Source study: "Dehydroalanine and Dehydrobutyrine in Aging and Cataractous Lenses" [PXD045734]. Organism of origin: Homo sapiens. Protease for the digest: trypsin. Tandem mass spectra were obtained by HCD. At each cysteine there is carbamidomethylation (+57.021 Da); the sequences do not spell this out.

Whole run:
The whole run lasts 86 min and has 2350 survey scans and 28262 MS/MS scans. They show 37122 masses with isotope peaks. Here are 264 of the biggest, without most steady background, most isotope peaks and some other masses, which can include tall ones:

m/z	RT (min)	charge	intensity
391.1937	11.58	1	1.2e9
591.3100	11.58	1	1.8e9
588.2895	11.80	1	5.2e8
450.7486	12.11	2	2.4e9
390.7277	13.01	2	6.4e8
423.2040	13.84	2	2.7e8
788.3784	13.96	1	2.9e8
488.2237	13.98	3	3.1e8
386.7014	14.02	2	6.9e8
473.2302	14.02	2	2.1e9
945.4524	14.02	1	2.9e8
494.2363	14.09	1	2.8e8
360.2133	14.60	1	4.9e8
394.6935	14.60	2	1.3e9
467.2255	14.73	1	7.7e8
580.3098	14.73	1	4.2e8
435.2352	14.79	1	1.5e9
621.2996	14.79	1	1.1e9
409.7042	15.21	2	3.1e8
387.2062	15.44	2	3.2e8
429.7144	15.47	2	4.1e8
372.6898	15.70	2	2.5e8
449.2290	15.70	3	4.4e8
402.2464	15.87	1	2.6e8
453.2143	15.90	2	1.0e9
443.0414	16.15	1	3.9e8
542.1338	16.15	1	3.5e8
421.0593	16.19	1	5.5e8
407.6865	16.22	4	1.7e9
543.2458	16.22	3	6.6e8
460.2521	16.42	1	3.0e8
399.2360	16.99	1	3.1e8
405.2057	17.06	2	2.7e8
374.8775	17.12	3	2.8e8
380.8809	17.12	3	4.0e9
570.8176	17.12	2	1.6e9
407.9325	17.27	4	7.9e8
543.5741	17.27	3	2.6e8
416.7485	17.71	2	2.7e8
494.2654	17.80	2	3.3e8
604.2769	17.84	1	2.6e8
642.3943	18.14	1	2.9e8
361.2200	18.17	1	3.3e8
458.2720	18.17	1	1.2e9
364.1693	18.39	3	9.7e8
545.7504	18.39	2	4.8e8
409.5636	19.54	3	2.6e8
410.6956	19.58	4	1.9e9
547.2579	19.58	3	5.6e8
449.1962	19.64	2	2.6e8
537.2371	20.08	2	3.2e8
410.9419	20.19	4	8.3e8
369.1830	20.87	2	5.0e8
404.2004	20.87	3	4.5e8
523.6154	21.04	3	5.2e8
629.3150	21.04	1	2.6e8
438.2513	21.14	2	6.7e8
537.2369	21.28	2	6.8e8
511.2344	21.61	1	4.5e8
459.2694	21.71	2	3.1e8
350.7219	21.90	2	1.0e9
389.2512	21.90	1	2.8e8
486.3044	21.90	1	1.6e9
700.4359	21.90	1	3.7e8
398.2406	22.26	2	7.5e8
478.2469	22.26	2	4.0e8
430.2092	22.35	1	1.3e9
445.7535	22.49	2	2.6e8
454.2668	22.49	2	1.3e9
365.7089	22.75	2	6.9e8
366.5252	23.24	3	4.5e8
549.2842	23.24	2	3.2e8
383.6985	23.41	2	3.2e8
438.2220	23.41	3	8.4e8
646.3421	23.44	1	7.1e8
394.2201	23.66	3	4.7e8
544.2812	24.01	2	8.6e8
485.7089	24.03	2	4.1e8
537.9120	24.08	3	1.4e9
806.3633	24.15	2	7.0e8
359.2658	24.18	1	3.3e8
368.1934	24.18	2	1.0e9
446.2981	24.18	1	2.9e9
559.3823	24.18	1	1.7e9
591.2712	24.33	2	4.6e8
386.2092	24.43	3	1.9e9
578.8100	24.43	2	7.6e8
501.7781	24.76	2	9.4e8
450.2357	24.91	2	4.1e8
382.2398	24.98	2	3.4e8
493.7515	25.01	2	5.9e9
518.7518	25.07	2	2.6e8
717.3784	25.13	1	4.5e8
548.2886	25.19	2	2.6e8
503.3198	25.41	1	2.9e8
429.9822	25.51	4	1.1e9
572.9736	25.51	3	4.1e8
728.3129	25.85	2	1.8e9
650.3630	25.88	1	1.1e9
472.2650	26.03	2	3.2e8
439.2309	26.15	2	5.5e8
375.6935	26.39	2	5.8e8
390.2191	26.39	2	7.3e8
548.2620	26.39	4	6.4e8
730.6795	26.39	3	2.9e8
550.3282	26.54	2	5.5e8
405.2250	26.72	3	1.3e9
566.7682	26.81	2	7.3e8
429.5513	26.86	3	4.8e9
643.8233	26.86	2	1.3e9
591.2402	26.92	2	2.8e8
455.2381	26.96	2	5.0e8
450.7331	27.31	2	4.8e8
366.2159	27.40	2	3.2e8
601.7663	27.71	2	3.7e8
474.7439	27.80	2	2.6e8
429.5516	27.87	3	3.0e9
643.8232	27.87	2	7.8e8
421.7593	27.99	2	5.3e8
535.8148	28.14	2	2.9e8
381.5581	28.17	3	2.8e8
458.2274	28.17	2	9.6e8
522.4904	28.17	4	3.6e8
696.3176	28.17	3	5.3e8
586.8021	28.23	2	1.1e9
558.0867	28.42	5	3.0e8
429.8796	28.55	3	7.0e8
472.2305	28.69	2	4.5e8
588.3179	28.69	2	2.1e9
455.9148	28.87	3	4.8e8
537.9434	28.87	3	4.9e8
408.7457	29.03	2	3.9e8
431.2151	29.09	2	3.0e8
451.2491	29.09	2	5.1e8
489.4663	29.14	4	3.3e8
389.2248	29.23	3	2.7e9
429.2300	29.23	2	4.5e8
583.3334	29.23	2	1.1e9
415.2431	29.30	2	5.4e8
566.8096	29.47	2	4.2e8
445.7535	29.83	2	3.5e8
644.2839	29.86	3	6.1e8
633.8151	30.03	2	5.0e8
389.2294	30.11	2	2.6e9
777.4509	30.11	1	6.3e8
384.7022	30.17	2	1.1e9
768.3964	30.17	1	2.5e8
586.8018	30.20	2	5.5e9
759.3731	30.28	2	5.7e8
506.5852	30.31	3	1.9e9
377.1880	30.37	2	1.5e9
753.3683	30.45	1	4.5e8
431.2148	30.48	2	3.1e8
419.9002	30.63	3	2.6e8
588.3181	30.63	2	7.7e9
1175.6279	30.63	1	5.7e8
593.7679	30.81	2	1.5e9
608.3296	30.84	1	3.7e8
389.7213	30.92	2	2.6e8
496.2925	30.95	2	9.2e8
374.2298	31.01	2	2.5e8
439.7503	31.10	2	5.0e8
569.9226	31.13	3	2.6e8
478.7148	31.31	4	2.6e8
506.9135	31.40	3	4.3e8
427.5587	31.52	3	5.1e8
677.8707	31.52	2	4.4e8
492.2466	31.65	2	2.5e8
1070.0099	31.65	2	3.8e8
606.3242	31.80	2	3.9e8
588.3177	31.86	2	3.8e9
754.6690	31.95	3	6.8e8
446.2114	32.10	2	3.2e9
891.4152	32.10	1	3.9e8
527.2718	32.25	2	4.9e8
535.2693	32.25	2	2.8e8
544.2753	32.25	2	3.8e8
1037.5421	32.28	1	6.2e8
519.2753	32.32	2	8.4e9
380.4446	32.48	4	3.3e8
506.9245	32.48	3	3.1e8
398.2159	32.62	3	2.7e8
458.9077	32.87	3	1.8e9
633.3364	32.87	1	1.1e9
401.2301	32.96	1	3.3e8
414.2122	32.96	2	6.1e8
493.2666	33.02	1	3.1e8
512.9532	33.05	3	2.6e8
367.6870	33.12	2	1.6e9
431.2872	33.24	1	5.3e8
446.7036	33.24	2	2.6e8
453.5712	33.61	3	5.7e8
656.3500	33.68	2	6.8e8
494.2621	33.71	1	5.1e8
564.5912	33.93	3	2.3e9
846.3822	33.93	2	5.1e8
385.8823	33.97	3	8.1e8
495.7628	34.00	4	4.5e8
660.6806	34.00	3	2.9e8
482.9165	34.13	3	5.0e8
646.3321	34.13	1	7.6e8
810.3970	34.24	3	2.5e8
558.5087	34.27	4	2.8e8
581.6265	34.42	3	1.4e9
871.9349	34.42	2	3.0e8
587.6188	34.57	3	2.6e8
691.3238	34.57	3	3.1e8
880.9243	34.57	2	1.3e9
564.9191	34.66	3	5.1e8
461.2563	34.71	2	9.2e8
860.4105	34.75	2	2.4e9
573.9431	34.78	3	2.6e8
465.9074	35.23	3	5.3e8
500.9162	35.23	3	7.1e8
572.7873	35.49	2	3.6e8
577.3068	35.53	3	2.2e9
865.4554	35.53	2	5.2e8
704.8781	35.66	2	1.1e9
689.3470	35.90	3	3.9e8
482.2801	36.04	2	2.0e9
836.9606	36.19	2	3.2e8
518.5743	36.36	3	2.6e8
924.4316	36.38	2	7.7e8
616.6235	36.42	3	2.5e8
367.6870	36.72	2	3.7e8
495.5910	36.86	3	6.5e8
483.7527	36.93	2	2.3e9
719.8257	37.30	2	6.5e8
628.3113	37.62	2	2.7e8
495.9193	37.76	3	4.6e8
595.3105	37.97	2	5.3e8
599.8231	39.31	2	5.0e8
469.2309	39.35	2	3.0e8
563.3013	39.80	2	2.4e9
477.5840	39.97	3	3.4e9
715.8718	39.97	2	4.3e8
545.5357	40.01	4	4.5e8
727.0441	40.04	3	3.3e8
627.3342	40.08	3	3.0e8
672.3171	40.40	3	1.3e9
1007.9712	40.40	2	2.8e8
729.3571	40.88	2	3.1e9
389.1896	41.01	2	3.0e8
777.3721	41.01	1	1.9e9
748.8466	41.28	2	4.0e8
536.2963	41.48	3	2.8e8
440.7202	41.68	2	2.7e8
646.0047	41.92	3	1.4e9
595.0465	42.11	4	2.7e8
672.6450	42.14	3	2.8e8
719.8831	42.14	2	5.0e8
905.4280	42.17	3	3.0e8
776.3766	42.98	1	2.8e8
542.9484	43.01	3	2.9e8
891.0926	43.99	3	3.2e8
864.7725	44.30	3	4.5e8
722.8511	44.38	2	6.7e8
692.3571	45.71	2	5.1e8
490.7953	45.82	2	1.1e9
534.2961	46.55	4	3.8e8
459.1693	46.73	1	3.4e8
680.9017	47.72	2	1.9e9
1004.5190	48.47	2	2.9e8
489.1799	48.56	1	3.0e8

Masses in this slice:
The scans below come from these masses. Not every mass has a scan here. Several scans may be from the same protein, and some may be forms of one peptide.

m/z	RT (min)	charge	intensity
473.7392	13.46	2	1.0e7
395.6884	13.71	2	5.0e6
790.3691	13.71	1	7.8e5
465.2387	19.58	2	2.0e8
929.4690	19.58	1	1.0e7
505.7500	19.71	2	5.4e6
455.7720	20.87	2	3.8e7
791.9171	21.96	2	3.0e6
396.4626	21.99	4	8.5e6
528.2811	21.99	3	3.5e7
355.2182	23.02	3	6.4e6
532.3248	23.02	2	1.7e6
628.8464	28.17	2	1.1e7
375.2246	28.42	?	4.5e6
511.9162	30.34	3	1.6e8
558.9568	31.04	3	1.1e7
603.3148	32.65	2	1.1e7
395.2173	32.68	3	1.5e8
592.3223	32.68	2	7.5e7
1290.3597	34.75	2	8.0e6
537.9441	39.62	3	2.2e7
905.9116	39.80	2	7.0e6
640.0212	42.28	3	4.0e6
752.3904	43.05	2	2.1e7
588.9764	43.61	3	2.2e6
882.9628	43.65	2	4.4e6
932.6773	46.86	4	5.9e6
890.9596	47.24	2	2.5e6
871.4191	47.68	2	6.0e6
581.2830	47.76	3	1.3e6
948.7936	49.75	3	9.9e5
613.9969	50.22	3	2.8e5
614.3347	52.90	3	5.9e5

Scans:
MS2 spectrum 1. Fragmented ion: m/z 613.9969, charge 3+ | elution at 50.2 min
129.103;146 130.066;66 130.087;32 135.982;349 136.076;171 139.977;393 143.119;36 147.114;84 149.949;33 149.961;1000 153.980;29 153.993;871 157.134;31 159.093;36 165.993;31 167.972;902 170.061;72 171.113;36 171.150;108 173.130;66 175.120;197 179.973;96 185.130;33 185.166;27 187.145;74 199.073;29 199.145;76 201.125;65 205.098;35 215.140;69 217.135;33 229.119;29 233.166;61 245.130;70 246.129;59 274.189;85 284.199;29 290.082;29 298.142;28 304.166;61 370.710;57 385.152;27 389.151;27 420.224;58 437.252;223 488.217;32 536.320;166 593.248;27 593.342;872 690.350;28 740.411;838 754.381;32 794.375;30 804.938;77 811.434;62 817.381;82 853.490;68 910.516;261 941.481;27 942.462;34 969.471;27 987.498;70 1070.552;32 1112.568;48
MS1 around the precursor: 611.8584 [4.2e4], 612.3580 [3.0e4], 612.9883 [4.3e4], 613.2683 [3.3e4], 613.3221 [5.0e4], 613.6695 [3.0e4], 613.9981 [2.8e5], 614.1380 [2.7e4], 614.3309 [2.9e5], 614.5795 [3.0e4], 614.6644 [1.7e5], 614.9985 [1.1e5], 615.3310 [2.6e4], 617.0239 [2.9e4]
Interpreted peaks: 175.120 y1; 274.189 y2; 437.252 y3; 536.320 y4; 593.342 y5; 740.411 y6; 370.710 y6++; 853.490 y7; 910.516 y8; 199.145 b2; 488.217 b4; 817.381 b7; 987.498 b9; 420.224 y3-NH3; 969.471 b9-H2O; 171.150 a2; 284.199 internal-LGI; 304.166 internal-FGV; 389.151 internal-VQ[+0.9840]C; 136.076 Imm-Y
Candidate peptides:
1. VVQ[+0.9840]CISELGIFGVYVR	0.98

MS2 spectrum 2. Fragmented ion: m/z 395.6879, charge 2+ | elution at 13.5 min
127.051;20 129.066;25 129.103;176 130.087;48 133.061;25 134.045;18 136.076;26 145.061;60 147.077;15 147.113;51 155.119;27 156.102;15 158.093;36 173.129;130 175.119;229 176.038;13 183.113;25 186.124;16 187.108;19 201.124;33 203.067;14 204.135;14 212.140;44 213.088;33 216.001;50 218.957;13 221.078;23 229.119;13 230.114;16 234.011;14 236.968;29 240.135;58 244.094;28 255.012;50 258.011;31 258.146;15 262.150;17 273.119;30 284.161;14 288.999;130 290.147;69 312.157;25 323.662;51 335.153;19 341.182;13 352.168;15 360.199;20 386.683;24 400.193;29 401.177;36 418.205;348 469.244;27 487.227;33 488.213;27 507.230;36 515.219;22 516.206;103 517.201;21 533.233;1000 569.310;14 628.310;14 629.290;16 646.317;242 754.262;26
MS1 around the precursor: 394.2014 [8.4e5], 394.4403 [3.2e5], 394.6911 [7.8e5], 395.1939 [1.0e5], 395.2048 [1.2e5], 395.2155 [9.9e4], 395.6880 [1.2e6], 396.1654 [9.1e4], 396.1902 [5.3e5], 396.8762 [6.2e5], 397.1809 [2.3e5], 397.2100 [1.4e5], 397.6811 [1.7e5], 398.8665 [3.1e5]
Interpreted peaks: 175.119 y1; 290.147 y2; 418.205 y3; 533.233 y4; 646.317 y5; 323.662 y5++; 145.061 b2; 258.146 b3; 158.093 y1-NH3; 273.119 y2-NH3; 400.193 y3-H2O; 401.177 y3-NH3; 515.219 y4-H2O; 516.206 y4-NH3; 628.310 y5-H2O; 629.290 y5-NH3; 127.051 b2-H2O; 240.135 b3-H2O; 386.683 p-H2O++; 173.129 internal-SL-CO; 183.113 internal-SL-H2O; 201.124 internal-SL; 229.119 internal-LD; 244.094 internal-DQ
Candidate peptides:
1. GSLDQDR	0.98

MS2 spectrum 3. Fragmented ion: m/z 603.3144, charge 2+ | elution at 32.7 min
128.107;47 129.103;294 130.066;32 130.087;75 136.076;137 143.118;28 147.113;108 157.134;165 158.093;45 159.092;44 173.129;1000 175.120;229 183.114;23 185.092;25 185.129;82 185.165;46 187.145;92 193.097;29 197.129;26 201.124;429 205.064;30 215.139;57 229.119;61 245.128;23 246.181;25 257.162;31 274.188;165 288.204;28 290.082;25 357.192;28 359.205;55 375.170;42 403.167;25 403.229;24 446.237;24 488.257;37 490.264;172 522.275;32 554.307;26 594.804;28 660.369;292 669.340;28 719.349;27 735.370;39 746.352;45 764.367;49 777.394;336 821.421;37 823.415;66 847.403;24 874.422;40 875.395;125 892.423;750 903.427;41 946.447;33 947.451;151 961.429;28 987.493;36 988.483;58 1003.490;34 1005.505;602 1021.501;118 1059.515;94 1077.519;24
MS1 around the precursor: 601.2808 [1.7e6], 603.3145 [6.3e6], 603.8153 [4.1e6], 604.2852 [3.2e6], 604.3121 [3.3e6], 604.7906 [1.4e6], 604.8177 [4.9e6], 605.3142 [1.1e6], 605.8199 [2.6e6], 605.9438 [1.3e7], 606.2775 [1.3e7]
Interpreted peaks: -
Candidate peptides: none found

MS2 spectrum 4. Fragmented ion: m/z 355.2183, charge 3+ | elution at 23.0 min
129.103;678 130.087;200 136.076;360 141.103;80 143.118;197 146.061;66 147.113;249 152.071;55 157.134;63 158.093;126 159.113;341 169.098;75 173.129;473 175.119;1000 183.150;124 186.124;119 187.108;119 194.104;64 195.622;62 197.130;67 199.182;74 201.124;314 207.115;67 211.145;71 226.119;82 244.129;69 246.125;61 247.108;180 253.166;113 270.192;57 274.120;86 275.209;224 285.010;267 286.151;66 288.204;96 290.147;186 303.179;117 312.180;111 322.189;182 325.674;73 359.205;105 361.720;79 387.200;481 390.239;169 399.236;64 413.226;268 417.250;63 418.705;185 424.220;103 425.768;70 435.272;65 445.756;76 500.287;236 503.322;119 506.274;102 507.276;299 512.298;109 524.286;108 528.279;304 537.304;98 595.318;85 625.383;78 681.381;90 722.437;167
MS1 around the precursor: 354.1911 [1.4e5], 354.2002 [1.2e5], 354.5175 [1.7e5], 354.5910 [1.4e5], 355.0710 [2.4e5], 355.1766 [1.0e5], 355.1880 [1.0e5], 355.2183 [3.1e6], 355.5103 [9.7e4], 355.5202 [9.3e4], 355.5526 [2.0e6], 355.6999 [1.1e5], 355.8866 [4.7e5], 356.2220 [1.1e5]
Interpreted peaks: 175.119 y1; 312.180 y2; 413.226 y3; 207.115 y3++; 512.298 y4; 625.383 y5; 722.437 y6; 361.720 y6++; 425.768 y7++; 158.093 y1-NH3; 417.250 y7-NH3++; 186.124 a2
Candidate peptides:
1. NVKPLVTHR	0.99

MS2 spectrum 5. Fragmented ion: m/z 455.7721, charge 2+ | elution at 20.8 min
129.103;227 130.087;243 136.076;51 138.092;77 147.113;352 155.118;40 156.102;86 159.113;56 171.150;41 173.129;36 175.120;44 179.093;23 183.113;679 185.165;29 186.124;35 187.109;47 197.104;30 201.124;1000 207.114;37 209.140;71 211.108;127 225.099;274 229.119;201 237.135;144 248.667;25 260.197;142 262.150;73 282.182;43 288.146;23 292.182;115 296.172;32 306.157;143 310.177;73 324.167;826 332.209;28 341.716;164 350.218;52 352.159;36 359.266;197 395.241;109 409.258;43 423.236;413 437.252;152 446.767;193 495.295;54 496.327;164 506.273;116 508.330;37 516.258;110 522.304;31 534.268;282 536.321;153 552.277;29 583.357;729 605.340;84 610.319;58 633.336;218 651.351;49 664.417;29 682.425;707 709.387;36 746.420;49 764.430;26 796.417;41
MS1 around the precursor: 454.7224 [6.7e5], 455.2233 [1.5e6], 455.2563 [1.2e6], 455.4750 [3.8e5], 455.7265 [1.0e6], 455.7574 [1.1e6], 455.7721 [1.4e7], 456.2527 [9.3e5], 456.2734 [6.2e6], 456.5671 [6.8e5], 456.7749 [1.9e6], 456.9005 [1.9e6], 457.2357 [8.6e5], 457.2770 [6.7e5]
Interpreted peaks: 147.113 y1; 260.197 y2; 359.266 y3; 496.327 y4; 248.667 y4++; 583.357 y5; 292.182 y5++; 682.425 y6; 341.716 y6++; 229.119 b2; 552.277 b5; 651.351 b6; 764.430 b7; 129.103 y1-H2O; 130.087 y1-NH3; 664.417 y6-H2O; 211.108 b2-H2O; 310.177 b3-H2O; 534.268 b5-H2O; 633.336 b6-H2O; 746.420 b7-H2O; 201.124 a2; 446.767 p-H2O++; 159.113 internal-VS-CO; 187.109 internal-VS; 197.104 internal-SH-CO; 209.140 internal-HV-CO; 225.099 internal-SH; 237.135 internal-HV; 306.157 internal-VSH-H2O; 324.167 internal-VSH; 350.218 internal-HVI; 423.236 internal-VVSH; 437.252 internal-SHVI
Candidate peptides:
1. EVVSHVIK	0.99

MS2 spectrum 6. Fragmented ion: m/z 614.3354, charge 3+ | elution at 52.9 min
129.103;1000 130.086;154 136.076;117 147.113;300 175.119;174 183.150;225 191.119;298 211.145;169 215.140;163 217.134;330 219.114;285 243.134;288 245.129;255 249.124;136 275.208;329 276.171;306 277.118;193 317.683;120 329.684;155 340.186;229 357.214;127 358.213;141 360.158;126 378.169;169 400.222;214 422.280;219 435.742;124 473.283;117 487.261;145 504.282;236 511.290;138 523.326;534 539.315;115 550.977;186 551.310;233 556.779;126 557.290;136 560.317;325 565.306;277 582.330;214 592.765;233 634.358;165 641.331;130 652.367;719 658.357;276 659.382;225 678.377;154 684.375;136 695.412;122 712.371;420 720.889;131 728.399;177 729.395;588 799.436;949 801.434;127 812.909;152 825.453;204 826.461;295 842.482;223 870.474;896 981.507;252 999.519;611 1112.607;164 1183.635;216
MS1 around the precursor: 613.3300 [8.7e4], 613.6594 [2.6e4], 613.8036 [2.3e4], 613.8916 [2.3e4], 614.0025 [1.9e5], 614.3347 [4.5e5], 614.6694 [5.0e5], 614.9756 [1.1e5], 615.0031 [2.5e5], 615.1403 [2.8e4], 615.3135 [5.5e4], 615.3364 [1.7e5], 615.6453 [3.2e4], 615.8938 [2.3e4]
Interpreted peaks: 147.113 y1; 275.208 y2; 422.280 y3; 523.326 y4; 652.367 y5; 799.436 y6; 400.222 y6++; 870.474 y7; 435.742 y7++; 999.519 y8; 1112.607 y9; 1183.635 y10; 720.889 y12++; 550.977 y14+++; 658.357 b5; 329.684 b5++; 729.395 b6; 842.482 b7; 129.103 y1-H2O; 130.086 y1-NH3; 634.358 y5-H2O; 317.683 y5-H2O++; 981.507 y8-H2O; 641.331 b5-NH3; 712.371 b6-NH3; 825.453 b7-NH3; 183.150 internal-PL-CO; 191.119 internal-AF-CO; 211.145 internal-PL; 215.140 internal-LE-CO; 219.114 internal-AF; 243.134 internal-LE; 249.124 internal-TF; 276.171 internal-FK; 277.118 internal-FE; 340.186 internal-PLE; 360.158 internal-FET-H2O; 378.169 internal-FET; 551.310 y14+++ iso1
Candidate peptides:
1. [+43.0058]-FPLEKALEAFETFKK	0.55
2. FPLEK[+43.0058]ALEAFETFKK	0.25
Positional isomers that this scan does not fully resolve.

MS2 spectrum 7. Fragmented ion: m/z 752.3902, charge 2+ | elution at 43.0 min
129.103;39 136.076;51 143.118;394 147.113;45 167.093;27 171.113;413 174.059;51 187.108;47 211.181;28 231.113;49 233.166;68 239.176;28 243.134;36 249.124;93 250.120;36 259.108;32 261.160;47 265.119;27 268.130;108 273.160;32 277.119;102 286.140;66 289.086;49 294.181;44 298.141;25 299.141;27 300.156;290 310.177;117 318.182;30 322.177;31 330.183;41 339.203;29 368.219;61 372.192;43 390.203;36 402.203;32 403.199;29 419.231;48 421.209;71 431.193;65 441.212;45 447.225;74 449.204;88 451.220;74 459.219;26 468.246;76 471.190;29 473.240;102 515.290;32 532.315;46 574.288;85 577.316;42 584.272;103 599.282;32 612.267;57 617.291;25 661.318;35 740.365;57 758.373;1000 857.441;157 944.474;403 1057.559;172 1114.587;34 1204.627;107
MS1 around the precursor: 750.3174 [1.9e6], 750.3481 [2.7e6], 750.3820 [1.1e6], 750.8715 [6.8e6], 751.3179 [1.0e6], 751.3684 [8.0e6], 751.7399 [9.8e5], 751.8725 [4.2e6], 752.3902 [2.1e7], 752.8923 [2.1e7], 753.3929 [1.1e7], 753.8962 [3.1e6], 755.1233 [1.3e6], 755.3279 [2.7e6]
Interpreted peaks: 147.113 y1; 310.177 y2; 473.240 y3; 574.288 y4; 661.318 y5; 758.373 y6; 857.441 y7; 944.474 y8; 1057.559 y9; 1204.627 y10; 171.113 b2; 300.156 b3; 447.225 b4; 129.103 y1-H2O; 740.365 y6-H2O; 143.118 a2; 419.231 a4; 187.108 internal-SV; 233.166 internal-FL-CO; 243.134 internal-LE; 249.124 internal-EF-CO; 259.108 internal-EF-H2O; 261.160 internal-FL; 265.119 internal-TY; 268.130 internal-PST-H2O; 277.119 internal-EF; 286.140 internal-PST; 372.192 internal-LEF-H2O; 390.203 internal-LEF; 449.204 internal-PSTY; 612.267 internal-PSTYY; 136.076 Imm-Y
Candidate peptides:
1. GLEFLSVPSTYYK	0.99

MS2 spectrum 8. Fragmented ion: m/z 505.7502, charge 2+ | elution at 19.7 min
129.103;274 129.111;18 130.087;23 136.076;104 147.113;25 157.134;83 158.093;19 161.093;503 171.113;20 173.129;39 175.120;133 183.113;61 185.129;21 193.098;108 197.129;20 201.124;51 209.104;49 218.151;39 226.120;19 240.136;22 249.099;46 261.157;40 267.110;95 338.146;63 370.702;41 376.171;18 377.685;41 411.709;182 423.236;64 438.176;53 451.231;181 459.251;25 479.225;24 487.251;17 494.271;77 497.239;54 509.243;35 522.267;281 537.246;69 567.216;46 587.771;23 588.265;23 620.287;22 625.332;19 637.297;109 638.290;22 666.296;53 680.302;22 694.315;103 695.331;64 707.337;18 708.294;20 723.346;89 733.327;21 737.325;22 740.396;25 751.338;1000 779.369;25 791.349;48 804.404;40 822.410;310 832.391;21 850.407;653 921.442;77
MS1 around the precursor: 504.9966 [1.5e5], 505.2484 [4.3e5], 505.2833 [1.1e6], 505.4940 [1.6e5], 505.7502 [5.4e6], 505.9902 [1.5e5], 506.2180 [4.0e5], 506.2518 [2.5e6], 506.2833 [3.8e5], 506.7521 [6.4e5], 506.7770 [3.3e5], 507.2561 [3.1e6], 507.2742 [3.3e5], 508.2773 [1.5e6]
Interpreted peaks: 161.093 y2; 185.129 b2; 451.231 b4; 522.267 b5; 637.297 b6; 694.315 b7; 751.338 b8; 376.171 b8++; 850.407 b9; 921.442 b10; 733.327 b8-H2O; 832.391 b9-H2O; 157.134 a2; 423.236 a4; 494.271 a5; 723.346 a8; 822.410 a9; 497.239 p-NH3++; 171.113 internal-VA; 209.104 internal-HA; 249.099 internal-EH-H2O; 267.110 internal-EH; 338.146 internal-EHA
Candidate peptides:
1. AIEHADGGVAA	0.99

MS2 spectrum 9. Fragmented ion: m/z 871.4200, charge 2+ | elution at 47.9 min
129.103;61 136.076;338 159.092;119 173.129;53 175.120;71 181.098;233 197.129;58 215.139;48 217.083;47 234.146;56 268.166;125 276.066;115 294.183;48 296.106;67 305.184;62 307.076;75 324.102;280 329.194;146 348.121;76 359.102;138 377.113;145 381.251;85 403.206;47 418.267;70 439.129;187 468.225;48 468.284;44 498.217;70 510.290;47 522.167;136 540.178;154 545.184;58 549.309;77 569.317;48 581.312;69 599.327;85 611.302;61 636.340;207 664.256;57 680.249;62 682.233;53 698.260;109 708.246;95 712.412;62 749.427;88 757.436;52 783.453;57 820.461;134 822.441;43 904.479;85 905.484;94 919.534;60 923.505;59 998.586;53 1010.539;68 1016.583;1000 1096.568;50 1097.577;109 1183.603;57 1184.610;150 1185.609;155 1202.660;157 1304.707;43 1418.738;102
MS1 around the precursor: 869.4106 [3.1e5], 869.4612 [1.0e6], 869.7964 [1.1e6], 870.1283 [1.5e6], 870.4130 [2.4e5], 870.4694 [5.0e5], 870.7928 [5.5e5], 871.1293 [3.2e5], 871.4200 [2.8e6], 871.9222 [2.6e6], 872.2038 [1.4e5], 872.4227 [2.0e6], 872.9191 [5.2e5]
Interpreted peaks: 234.146 y2; 305.184 y3; 418.267 y4; 549.309 y5; 636.340 y6; 749.427 y7; 820.461 y8; 919.534 y9; 1016.583 y10; 1202.660 y11; 1418.738 y13; 324.102 b2; 439.129 b3; 540.178 b4; 129.103 y1-H2O; 522.167 b4-H2O; 708.246 b5-H2O; 296.106 a2; 197.129 internal-PV; 217.083 internal-N[+0.9840]T; 268.166 internal-PVA; 276.066 internal-CN[+0.9840]; 359.102 internal-CN[+0.9840]T-H2O; 377.113 internal-CN[+0.9840]T; 381.251 internal-PVAI; 468.284 internal-PVAIS; 599.327 internal-PVAISM; 136.076 Imm-Y; 159.092 Imm-W
Candidate peptides:
1. YCN[+0.9840]TWPVAISMLASK	0.99

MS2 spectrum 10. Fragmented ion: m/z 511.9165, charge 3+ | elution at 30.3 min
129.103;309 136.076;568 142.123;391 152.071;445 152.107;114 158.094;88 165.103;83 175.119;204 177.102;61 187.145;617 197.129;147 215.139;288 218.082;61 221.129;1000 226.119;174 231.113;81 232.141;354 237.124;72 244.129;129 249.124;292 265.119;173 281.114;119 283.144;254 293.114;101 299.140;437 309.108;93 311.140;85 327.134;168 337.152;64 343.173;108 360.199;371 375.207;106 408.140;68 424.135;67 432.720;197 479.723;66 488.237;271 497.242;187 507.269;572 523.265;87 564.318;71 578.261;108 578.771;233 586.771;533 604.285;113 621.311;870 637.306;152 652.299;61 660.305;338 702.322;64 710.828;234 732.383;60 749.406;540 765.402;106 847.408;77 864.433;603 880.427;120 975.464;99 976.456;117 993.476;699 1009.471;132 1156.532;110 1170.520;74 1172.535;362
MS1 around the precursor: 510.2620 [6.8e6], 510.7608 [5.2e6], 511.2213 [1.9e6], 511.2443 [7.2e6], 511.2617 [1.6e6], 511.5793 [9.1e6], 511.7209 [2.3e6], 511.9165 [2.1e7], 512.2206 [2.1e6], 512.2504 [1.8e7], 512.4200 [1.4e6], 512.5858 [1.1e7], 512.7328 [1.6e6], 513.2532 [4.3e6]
Interpreted peaks: -
Candidate peptides: no confident match

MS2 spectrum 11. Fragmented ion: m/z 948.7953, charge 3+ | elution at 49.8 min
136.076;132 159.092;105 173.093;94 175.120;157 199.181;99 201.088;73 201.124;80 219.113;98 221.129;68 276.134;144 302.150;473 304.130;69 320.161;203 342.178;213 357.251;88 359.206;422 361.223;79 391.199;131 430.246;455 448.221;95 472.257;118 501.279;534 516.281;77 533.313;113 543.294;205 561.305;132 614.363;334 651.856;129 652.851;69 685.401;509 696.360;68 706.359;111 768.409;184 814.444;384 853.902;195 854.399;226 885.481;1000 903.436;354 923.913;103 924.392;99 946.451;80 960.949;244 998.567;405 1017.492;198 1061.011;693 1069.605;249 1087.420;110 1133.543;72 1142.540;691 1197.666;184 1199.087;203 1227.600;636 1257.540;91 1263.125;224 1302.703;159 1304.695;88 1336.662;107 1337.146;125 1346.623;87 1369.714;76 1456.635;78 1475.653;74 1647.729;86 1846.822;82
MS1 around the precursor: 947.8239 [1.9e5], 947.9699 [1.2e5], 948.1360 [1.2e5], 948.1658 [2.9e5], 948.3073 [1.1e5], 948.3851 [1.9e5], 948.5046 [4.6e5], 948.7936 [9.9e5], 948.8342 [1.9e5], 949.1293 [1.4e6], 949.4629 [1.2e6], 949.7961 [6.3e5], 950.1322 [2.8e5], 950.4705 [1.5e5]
Interpreted peaks: 175.120 y1; 359.206 y3; 430.246 y4; 501.279 y5; 614.363 y6; 685.401 y7; 814.444 y8; 885.481 y9; 998.567 y10; 1069.605 y11; 1197.666 y12; 1369.714 y14; 853.902 y17++; 903.436 y18++; 960.949 y19++; 1017.492 y20++; 1061.011 y21++; 1142.540 y22++; 1199.087 y23++; 1227.600 y24++; 1263.125 y25++; 1336.662 y26++; 173.093 b2; 320.161 b3; 391.199 b4; 448.221 b5; 561.305 b6; 1346.623 b13; 1475.653 b14; 1647.729 b16; 1846.822 b18; 342.178 y3-NH3; 1133.543 y22-H2O++; 302.150 b3-H2O; 543.294 b6-H2O; 706.359 b7-H2O; 533.313 a6; 201.088 internal-AE; 201.124 internal-SL; 219.113 internal-FA; 276.134 internal-FAG; 136.076 Imm-Y; 854.399 y17++ iso1
Candidate peptides:
1. ATFAGLYSLDVGEEGDQAIAEALAAPSR with a sodium ion in place of a proton (+21.982 Da); the site is not settled	0.90

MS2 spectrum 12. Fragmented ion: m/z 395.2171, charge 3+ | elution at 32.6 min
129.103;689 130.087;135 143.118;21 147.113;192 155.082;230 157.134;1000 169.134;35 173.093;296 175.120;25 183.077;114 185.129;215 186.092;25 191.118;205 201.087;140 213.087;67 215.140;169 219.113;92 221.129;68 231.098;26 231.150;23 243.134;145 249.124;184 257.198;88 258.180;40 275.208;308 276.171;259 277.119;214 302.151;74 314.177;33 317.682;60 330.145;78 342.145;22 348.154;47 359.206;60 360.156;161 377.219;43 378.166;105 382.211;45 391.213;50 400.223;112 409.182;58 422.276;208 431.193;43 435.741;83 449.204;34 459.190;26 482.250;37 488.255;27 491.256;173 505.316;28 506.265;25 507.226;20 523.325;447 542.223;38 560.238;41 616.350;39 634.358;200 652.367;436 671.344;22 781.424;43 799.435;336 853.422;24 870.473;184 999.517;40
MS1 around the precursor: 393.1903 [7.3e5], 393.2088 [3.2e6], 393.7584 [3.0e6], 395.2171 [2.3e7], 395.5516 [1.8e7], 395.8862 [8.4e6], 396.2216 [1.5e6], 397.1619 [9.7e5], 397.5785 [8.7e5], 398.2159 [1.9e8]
Interpreted peaks: 147.113 y1; 275.208 y2; 422.276 y3; 523.325 y4; 652.367 y5; 799.435 y6; 400.223 y6++; 870.473 y7; 435.741 y7++; 999.517 y8; 185.129 b2; 129.103 y1-H2O; 130.087 y1-NH3; 257.198 y2-H2O; 258.180 y2-NH3; 505.316 y4-H2O; 634.358 y5-H2O; 317.682 y5-H2O++; 781.424 y6-H2O; 391.213 y6-H2O++; 491.256 y8-H2O++; 157.134 a2; 173.093 internal-EA-CO; 183.077 internal-EA-H2O; 191.118 internal-AF-CO; 201.087 internal-EA; 213.087 internal-ET-H2O; 215.140 internal-LE-CO; 219.113 internal-AF; 221.129 internal-TF-CO; 231.098 internal-ET; 243.134 internal-LE; 249.124 internal-TF; 276.171 internal-FK; 277.119 internal-FE; 330.145 internal-EAF-H2O; 348.154 internal-EAF; 359.206 internal-TFK-H2O; 360.156 internal-FET-H2O; 377.219 internal-TFK; 378.166 internal-FET; 449.204 internal-AFET; 506.265 internal-ETFK
Candidate peptides:
1. ALEAFETFKK	0.99

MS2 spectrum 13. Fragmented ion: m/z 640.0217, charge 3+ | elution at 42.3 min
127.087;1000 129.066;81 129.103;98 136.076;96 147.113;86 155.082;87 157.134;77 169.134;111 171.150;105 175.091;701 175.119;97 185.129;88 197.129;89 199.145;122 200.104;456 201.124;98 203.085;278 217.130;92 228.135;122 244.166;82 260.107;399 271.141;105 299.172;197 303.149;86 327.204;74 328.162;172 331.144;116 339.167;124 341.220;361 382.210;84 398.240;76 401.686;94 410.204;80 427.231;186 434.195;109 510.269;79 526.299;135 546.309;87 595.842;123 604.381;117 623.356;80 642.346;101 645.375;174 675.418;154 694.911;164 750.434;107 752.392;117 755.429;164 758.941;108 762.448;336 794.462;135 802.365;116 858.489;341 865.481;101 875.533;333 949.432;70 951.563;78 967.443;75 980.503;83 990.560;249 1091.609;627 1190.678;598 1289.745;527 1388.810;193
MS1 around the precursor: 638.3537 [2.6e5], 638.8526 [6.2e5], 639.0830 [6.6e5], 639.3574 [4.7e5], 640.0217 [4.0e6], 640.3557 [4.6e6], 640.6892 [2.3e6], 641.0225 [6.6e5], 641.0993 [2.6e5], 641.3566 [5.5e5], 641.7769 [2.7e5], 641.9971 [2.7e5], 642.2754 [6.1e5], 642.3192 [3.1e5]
Interpreted peaks: 147.113 y1; 604.381 y5; 675.418 y6; 762.448 y7; 875.533 y8; 990.560 y9; 1091.609 y10; 546.309 y10++; 1190.678 y11; 595.842 y11++; 1289.745 y12; 645.375 y12++; 1388.810 y13; 694.911 y13++; 758.941 y14++; 794.462 y15++; 858.489 y17++; 203.085 b2; 260.107 b3; 331.144 b4; 129.103 y1-H2O; 750.434 y14-NH3++; 175.091 a2; 303.149 a4; 129.066 internal-GA; 171.150 internal-VV-CO; 199.145 internal-VV; 200.104 internal-AQ; 201.124 internal-VT; 228.135 internal-QV; 271.141 internal-AAQ; 299.172 internal-AQV; 327.204 internal-QVV; 328.162 internal-GAAQ; 398.240 internal-AQVV
Candidate peptides:
1. AMGAAQVVVTDLSATRLSK	0.99
Probably co-isolated: LALDIEIATYR, 2+, precursor 639.36. Ions: 175.119 y1; 185.129 b2; 510.269 y4; 623.356 y5; 752.392 y6; 865.481 y7; 980.503 y8

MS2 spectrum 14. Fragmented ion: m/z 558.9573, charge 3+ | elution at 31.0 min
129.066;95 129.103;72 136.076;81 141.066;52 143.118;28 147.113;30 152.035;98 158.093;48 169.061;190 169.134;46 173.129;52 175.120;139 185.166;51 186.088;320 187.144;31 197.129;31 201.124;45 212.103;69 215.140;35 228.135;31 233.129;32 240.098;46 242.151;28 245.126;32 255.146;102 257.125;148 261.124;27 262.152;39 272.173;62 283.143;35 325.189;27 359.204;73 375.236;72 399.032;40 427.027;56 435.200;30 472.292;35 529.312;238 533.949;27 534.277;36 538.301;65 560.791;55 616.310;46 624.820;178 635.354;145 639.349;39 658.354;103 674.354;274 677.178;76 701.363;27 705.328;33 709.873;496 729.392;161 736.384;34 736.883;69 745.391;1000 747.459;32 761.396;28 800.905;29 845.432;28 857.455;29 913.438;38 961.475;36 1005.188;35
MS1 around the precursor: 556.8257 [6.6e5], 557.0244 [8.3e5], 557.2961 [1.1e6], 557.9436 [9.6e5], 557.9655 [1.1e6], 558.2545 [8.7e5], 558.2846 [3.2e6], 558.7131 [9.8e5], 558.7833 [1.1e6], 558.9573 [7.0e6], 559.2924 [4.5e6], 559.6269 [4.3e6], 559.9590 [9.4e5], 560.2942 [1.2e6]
Interpreted peaks: -
Candidate peptides: unknown

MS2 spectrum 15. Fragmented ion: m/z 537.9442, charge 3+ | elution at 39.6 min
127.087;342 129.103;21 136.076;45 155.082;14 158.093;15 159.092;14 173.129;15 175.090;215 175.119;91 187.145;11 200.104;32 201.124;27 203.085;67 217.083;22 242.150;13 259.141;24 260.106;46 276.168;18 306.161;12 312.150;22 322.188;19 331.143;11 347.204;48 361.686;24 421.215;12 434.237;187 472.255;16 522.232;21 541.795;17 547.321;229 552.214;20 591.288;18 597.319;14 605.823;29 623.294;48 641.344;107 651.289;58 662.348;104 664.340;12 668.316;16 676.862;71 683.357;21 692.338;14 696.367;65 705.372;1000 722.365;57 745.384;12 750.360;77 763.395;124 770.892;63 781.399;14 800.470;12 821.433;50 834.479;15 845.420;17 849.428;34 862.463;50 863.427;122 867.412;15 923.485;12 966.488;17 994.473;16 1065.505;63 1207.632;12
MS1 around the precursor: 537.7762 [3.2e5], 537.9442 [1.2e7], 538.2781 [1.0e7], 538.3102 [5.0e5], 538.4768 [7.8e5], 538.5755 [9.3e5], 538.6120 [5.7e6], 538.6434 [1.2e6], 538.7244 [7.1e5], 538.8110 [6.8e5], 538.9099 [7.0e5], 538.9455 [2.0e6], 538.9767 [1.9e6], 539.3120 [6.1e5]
Interpreted peaks: -
Candidate peptides: not identified

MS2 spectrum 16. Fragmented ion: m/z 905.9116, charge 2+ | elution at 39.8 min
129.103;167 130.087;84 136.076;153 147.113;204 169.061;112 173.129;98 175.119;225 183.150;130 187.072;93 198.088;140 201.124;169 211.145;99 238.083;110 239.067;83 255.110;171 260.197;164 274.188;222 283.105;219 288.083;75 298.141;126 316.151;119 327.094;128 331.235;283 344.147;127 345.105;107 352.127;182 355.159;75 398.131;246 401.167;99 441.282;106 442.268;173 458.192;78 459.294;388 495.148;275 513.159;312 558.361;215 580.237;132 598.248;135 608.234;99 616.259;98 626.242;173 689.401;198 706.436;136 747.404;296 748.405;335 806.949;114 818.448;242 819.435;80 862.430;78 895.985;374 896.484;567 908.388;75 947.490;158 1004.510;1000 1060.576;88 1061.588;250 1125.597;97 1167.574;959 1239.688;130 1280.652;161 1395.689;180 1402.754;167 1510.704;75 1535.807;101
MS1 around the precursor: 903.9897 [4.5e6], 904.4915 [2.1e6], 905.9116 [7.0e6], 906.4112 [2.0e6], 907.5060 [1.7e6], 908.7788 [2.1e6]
Interpreted peaks: 147.113 y1; 260.197 y2; 331.235 y3; 459.294 y4; 558.361 y5; 689.401 y6; 818.448 y7; 947.490 y8; 1004.510 y9; 1167.574 y10; 1280.652 y11; 1395.689 y12; 1510.704 y13; 187.072 b2; 129.103 y1-H2O; 130.087 y1-NH3; 441.282 y4-H2O; 442.268 y4-NH3; 169.061 b2-H2O; 283.105 b4-H2O; 398.131 b5-H2O; 513.159 b6-H2O; 626.242 b7-H2O; 288.083 internal-GN[+0.9840]N[+0.9840]; 344.147 internal-N[+0.9840]N[+0.9840]L; 345.105 internal-GGN[+0.9840]N[+0.9840]; 401.167 internal-GN[+0.9840]N[+0.9840]L; 136.076 Imm-Y
Candidate peptides:
1. EGGGN[+0.9840]N[+0.9840]LYGEEMVQALK	0.99

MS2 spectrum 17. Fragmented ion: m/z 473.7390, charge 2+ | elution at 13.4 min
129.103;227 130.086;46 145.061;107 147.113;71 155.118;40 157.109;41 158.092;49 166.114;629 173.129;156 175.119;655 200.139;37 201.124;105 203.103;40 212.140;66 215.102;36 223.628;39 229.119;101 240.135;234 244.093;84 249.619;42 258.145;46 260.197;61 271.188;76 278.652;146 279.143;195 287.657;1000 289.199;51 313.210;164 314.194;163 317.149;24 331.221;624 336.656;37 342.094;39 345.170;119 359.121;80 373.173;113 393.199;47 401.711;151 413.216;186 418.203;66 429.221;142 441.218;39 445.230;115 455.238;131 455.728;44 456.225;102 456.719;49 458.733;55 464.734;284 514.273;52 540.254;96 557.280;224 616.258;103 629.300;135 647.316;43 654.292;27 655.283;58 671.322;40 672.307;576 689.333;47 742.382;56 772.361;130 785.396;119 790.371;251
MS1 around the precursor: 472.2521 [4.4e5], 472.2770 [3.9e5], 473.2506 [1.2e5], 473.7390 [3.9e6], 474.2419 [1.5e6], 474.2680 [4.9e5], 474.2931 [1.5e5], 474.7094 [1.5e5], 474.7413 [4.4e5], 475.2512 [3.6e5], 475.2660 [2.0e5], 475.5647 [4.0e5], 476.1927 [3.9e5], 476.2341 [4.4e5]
Relative to scan 2, the neutral mass is about 156.10 Da heavier. The peaks in common include that scan's b2, b3 and y1. Moved by the same mass, divided by the ion's charge: that scan's y4 to 689.333 (y5 here), y5++ to 401.711 (y6++ here).
Interpreted peaks: 175.119 y1; 331.221 y2; 287.657 y4++; 689.333 y5; 345.170 y5++; 401.711 y6++; 445.230 y7++; 145.061 b2; 258.145 b3; 373.173 b4; 616.258 b6; 772.361 b7; 157.109 y1-H2O; 158.092 y1-NH3; 313.210 y2-H2O; 314.194 y2-NH3; 429.221 y3-NH3; 557.280 y4-NH3; 278.652 y4-H2O++; 279.143 y4-NH3++; 671.322 y5-H2O; 672.307 y5-NH3; 336.656 y5-NH3++; 785.396 y6-NH3; 393.199 y6-NH3++; 240.135 b3-H2O; 464.734 p-H2O++; 173.129 internal-SL-CO; 201.124 internal-SL; 229.119 internal-LD; 244.093 internal-DQ; 359.121 internal-DQD
Candidate peptides:
1. GSLDQDRR	0.98

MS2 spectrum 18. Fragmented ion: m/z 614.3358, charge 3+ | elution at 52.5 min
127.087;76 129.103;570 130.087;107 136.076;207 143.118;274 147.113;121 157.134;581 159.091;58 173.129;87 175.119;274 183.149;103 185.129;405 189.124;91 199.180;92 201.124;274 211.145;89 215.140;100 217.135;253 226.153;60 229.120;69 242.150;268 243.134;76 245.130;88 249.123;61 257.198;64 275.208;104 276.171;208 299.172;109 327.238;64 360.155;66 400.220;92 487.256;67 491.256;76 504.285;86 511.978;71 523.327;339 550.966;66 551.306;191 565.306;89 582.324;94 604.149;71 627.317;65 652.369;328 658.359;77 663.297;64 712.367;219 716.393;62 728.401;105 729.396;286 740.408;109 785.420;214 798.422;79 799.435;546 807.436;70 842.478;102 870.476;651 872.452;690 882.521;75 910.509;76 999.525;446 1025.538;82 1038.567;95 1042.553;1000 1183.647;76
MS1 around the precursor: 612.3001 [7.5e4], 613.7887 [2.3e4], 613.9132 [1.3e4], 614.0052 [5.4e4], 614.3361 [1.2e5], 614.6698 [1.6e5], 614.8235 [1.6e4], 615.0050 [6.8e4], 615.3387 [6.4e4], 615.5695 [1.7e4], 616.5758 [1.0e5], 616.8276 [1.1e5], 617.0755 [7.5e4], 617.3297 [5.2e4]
Interpreted peaks: 147.113 y1; 275.208 y2; 523.327 y4; 652.369 y5; 799.435 y6; 400.220 y6++; 870.476 y7; 999.525 y8; 1183.647 y10; 245.130 b2; 487.256 b4; 658.359 b5; 729.396 b6; 842.478 b7; 1042.553 b9; 129.103 y1-H2O; 130.087 y1-NH3; 257.198 y2-H2O; 491.256 y8-H2O++; 712.367 b6-NH3; 1025.538 b9-NH3; 217.135 a2; 157.134 internal-AL-CO; 183.149 internal-PL-CO; 185.129 internal-AL; 211.145 internal-PL; 215.140 internal-LE-CO; 243.134 internal-LE; 249.123 internal-TF; 276.171 internal-FK; 582.324 internal-PLEK[+43.0058]A
Candidate peptides:
1. FPLEK[+43.0058]ALEAFETFKK	0.50
2. [+43.0058]-FPLEKALEAFETFKK	0.25
Positional isomers that this scan does not fully resolve.

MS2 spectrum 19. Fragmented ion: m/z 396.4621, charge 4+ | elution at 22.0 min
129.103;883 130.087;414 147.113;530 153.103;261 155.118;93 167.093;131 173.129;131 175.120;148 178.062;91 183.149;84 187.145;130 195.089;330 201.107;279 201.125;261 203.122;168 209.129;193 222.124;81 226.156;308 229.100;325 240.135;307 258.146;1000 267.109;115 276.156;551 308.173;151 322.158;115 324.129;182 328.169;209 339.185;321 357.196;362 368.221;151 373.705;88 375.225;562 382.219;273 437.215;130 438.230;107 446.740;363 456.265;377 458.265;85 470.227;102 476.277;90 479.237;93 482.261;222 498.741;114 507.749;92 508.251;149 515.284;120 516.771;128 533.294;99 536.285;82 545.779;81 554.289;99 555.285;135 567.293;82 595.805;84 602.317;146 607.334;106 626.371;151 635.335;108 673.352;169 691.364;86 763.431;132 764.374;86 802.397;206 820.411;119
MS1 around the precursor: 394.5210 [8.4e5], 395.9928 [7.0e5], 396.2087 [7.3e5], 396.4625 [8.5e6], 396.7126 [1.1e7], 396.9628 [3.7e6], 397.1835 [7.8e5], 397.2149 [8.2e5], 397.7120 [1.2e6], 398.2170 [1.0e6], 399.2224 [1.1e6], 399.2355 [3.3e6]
Interpreted peaks: 147.113 y1; 276.156 y2; 375.225 y3; 476.277 y4; 533.294 y5; 691.364 y7; 820.411 y8; 479.237 y9++; 507.749 y10++; 226.156 b2; 357.196 b3; 456.265 b4; 626.371 b6; 763.431 b7; 382.219 b7++; 446.740 b8++; 482.261 b9++; 554.289 b11++; 129.103 y1-H2O; 130.087 y1-NH3; 258.146 y2-H2O; 458.265 y4-H2O; 515.284 y5-H2O; 602.317 y6-H2O; 673.352 y7-H2O; 802.397 y8-H2O; 470.227 y9-H2O++; 498.741 y10-H2O++; 555.285 y11-H2O++; 209.129 b2-NH3; 339.185 b3-H2O; 373.705 b7-NH3++; 438.230 b8-NH3++; 516.771 b10-H2O++; 595.805 b12-H2O++; 167.093 internal-GH-CO; 173.129 internal-TV-CO; 195.089 internal-GH; 201.107 internal-PM-CO; 201.125 internal-TV; 229.100 internal-PM; 267.109 internal-HE; 308.173 internal-LGH; 324.129 internal-GHE; 328.169 internal-PMV; 437.215 internal-LGHE; 635.335 internal-PMVLGH
Candidate peptides:
1. KPMVLGHEASGTVEK	0.99

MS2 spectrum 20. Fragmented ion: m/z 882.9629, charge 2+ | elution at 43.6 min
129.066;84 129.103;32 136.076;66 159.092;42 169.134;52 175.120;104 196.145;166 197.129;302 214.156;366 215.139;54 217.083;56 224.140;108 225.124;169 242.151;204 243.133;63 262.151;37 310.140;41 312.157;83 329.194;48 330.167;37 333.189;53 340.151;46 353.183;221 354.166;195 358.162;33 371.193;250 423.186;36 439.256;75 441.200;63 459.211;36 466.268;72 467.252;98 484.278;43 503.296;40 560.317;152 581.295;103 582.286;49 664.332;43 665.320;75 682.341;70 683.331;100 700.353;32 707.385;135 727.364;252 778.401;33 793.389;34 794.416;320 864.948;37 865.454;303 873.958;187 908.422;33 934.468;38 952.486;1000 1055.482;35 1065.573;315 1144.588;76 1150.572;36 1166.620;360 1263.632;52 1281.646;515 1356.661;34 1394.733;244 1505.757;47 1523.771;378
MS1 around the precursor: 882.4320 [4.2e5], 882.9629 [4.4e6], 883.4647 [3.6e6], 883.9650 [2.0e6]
Interpreted peaks: 175.120 y1; 262.151 y2; 333.189 y3; 503.296 y5; 560.317 y6; 707.385 y7; 794.416 y8; 865.454 y9; 952.486 y10; 1065.573 y11; 1166.620 y12; 1281.646 y13; 1394.733 y14; 1523.771 y15; 242.151 b2; 371.193 b3; 484.278 b4; 700.353 b6; 934.468 y10-H2O; 1263.632 y13-H2O; 1505.757 y15-H2O; 224.140 b2-H2O; 225.124 b2-NH3; 353.183 b3-H2O; 354.166 b3-NH3; 466.268 b4-H2O; 467.252 b4-NH3; 581.295 b5-H2O; 682.341 b6-H2O; 683.331 b6-NH3; 214.156 a2; 873.958 p-H2O++; 197.129 internal-TI-H2O; 215.139 internal-TI; 217.083 internal-N[+0.9840]T; 243.133 internal-IE; 312.157 internal-IN[+0.9840]T-H2O; 330.167 internal-IN[+0.9840]T; 340.151 internal-EIN[+0.9840]-H2O; 358.162 internal-EIN[+0.9840]; 459.211 internal-EIN[+0.9840]T
Candidate peptides:
1. QIEIN[+0.9840]TISASFGGLASR	0.99

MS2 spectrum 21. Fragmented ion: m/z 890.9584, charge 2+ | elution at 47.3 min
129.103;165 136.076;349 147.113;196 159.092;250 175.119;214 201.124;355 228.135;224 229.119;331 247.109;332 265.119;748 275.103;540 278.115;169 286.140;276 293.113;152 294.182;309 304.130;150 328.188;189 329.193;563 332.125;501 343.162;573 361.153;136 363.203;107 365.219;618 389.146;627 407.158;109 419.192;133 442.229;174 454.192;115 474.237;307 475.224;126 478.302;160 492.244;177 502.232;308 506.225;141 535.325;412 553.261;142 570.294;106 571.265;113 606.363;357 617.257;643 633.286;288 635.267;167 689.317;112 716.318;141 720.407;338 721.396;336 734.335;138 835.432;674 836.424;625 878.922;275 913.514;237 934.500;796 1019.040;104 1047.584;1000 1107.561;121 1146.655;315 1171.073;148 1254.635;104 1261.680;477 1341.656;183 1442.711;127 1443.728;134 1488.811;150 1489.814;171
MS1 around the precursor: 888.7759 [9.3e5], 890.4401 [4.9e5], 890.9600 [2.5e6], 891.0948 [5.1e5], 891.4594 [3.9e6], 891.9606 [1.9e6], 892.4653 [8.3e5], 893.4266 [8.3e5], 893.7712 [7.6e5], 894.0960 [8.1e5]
Interpreted peaks: 147.113 y1; 294.182 y2; 365.219 y3; 478.302 y4; 535.325 y5; 606.363 y6; 720.407 y7; 835.432 y8; 934.500 y9; 1047.584 y10; 1146.655 y11; 1261.680 y12; 1488.811 y15; 293.113 b2; 407.158 b4; 635.267 b6; 734.335 b7; 129.103 y1-H2O; 275.103 b2-H2O; 332.125 b3-H2O; 389.146 b4-H2O; 502.232 b5-H2O; 617.257 b6-H2O; 265.119 a2; 201.124 internal-LD-CO; 228.135 internal-GGL; 229.119 internal-LD; 278.115 internal-YGG; 286.140 internal-GLD; 328.188 internal-LDV; 343.162 internal-GGLD; 442.229 internal-LVN[+0.9840]N; 136.076 Imm-Y; 1489.814 y15 iso1
Candidate peptides:
1. EYGGLDVLVN[+0.9840]NAGIAFK	0.55
2. EYGGLDVLVNN[+0.9840]AGIAFK	0.40
Positional isomers that this scan does not fully resolve.

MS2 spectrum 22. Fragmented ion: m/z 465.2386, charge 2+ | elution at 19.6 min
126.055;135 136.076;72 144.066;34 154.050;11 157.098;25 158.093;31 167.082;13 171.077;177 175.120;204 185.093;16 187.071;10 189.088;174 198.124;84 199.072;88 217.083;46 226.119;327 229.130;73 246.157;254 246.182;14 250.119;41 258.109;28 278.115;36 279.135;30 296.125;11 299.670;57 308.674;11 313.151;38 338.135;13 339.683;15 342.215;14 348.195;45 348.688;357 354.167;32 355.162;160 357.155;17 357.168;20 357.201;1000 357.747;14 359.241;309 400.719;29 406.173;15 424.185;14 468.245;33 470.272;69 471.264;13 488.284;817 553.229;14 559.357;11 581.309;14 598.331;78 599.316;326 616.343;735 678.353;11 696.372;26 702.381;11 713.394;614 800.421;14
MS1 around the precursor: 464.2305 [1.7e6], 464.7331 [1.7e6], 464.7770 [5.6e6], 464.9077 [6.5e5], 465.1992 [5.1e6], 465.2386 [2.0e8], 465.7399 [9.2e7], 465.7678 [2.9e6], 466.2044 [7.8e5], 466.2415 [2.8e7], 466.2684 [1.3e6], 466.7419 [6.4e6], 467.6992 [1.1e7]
Interpreted peaks: 175.120 y1; 246.157 y2; 359.241 y3; 488.284 y4; 616.343 y5; 308.674 y5++; 713.394 y6; 357.201 y6++; 800.421 y7; 400.719 y7++; 217.083 b2; 158.093 y1-NH3; 229.130 y2-NH3; 342.215 y3-NH3; 470.272 y4-H2O; 598.331 y5-H2O; 599.316 y5-NH3; 299.670 y5-H2O++; 696.372 y6-NH3; 348.195 y6-H2O++; 348.688 y6-NH3++; 199.072 b2-H2O; 296.125 b3-H2O; 424.185 b4-H2O; 553.229 b5-H2O; 189.088 a2; 157.098 internal-SP-CO; 167.082 internal-SP-H2O; 185.093 internal-SP; 198.124 internal-PQ-CO; 226.119 internal-PQ; 258.109 internal-QE; 313.151 internal-SPQ; 355.162 internal-PQE; 468.245 internal-PQEI
Candidate peptides:
1. ESPQEIAR	0.99

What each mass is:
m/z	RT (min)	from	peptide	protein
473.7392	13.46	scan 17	GSLDQDRR	GSS
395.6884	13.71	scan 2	GSLDQDR	GSS
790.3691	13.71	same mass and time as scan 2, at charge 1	GSLDQDR	GSS
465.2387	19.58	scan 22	ESPQEIAR	SORD
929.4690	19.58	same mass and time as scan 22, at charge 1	ESPQEIAR	SORD
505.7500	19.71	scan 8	AIEHADGGVAA	GSS
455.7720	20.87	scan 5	EVVSHVIK	HPD
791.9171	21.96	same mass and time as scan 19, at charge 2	KPMVLGHEASGTVEK	SORD
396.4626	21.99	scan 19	KPMVLGHEASGTVEK	SORD
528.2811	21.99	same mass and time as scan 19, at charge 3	KPMVLGHEASGTVEK	SORD
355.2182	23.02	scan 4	NVKPLVTHR	SORD
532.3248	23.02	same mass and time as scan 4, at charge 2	NVKPLVTHR	SORD
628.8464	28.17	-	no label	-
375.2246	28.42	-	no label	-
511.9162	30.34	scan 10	no label	-
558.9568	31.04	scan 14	no label	-
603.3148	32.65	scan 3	no label	-
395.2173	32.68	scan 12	ALEAFETFKK	SORD
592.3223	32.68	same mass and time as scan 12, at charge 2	ALEAFETFKK	SORD
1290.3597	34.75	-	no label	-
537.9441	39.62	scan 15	no label	-
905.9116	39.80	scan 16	EGGGN[+0.9840]N[+0.9840]LYGEEMVQALK	GSS
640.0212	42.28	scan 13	AMGAAQVVVTDLSATRLSK	SORD
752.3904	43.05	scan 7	GLEFLSVPSTYYK	HPD
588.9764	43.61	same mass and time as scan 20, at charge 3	QIEIN[+0.9840]TISASFGGLASR	GSS
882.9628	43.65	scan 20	QIEIN[+0.9840]TISASFGGLASR	GSS
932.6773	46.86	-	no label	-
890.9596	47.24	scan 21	EYGGLDVLVN[+0.9840]NAGIAFK (site uncertain)	CBR1
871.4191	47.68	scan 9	YCN[+0.9840]TWPVAISMLASK	SORD
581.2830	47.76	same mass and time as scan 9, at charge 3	YCN[+0.9840]TWPVAISMLASK	SORD
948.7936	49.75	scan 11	ATFAGLYSLDVGEEGDQAIAEALAAPSR, carrying a sodium ion in place of a proton (+21.982 Da) at an undetermined site	GSS
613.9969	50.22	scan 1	VVQ[+0.9840]CISELGIFGVYVR	GSS
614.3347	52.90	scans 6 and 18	[+43.0058]-FPLEKALEAFETFKK (uncertain)	SORD, if the peptide is right

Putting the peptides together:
- Scans 1, 2, 8, 11, 16, 17 and 20: 7 peptides of Glutathione synthetase (GSS, P48637). These scans cover residues 142-158, 246-253, 333-360, 368-384, 419-434 and 453-463 of its 474 residues.
- Scans 4, 9, 12, 13, 19 and 22: 6 peptides of Sorbitol dehydrogenase (SORD, Q00796). These scans cover residues 64-78, 194-212, 227-234, 300-314, 317-325 and 331-340 of its 357 residues. Scans 6 and 18 may belong here too.
- Scans 5 and 7: 2 peptides of 4-hydroxyphenylpyruvate dioxygenase (HPD, P32754). These scans cover residues 56-63 and 285-297 of its 393 residues.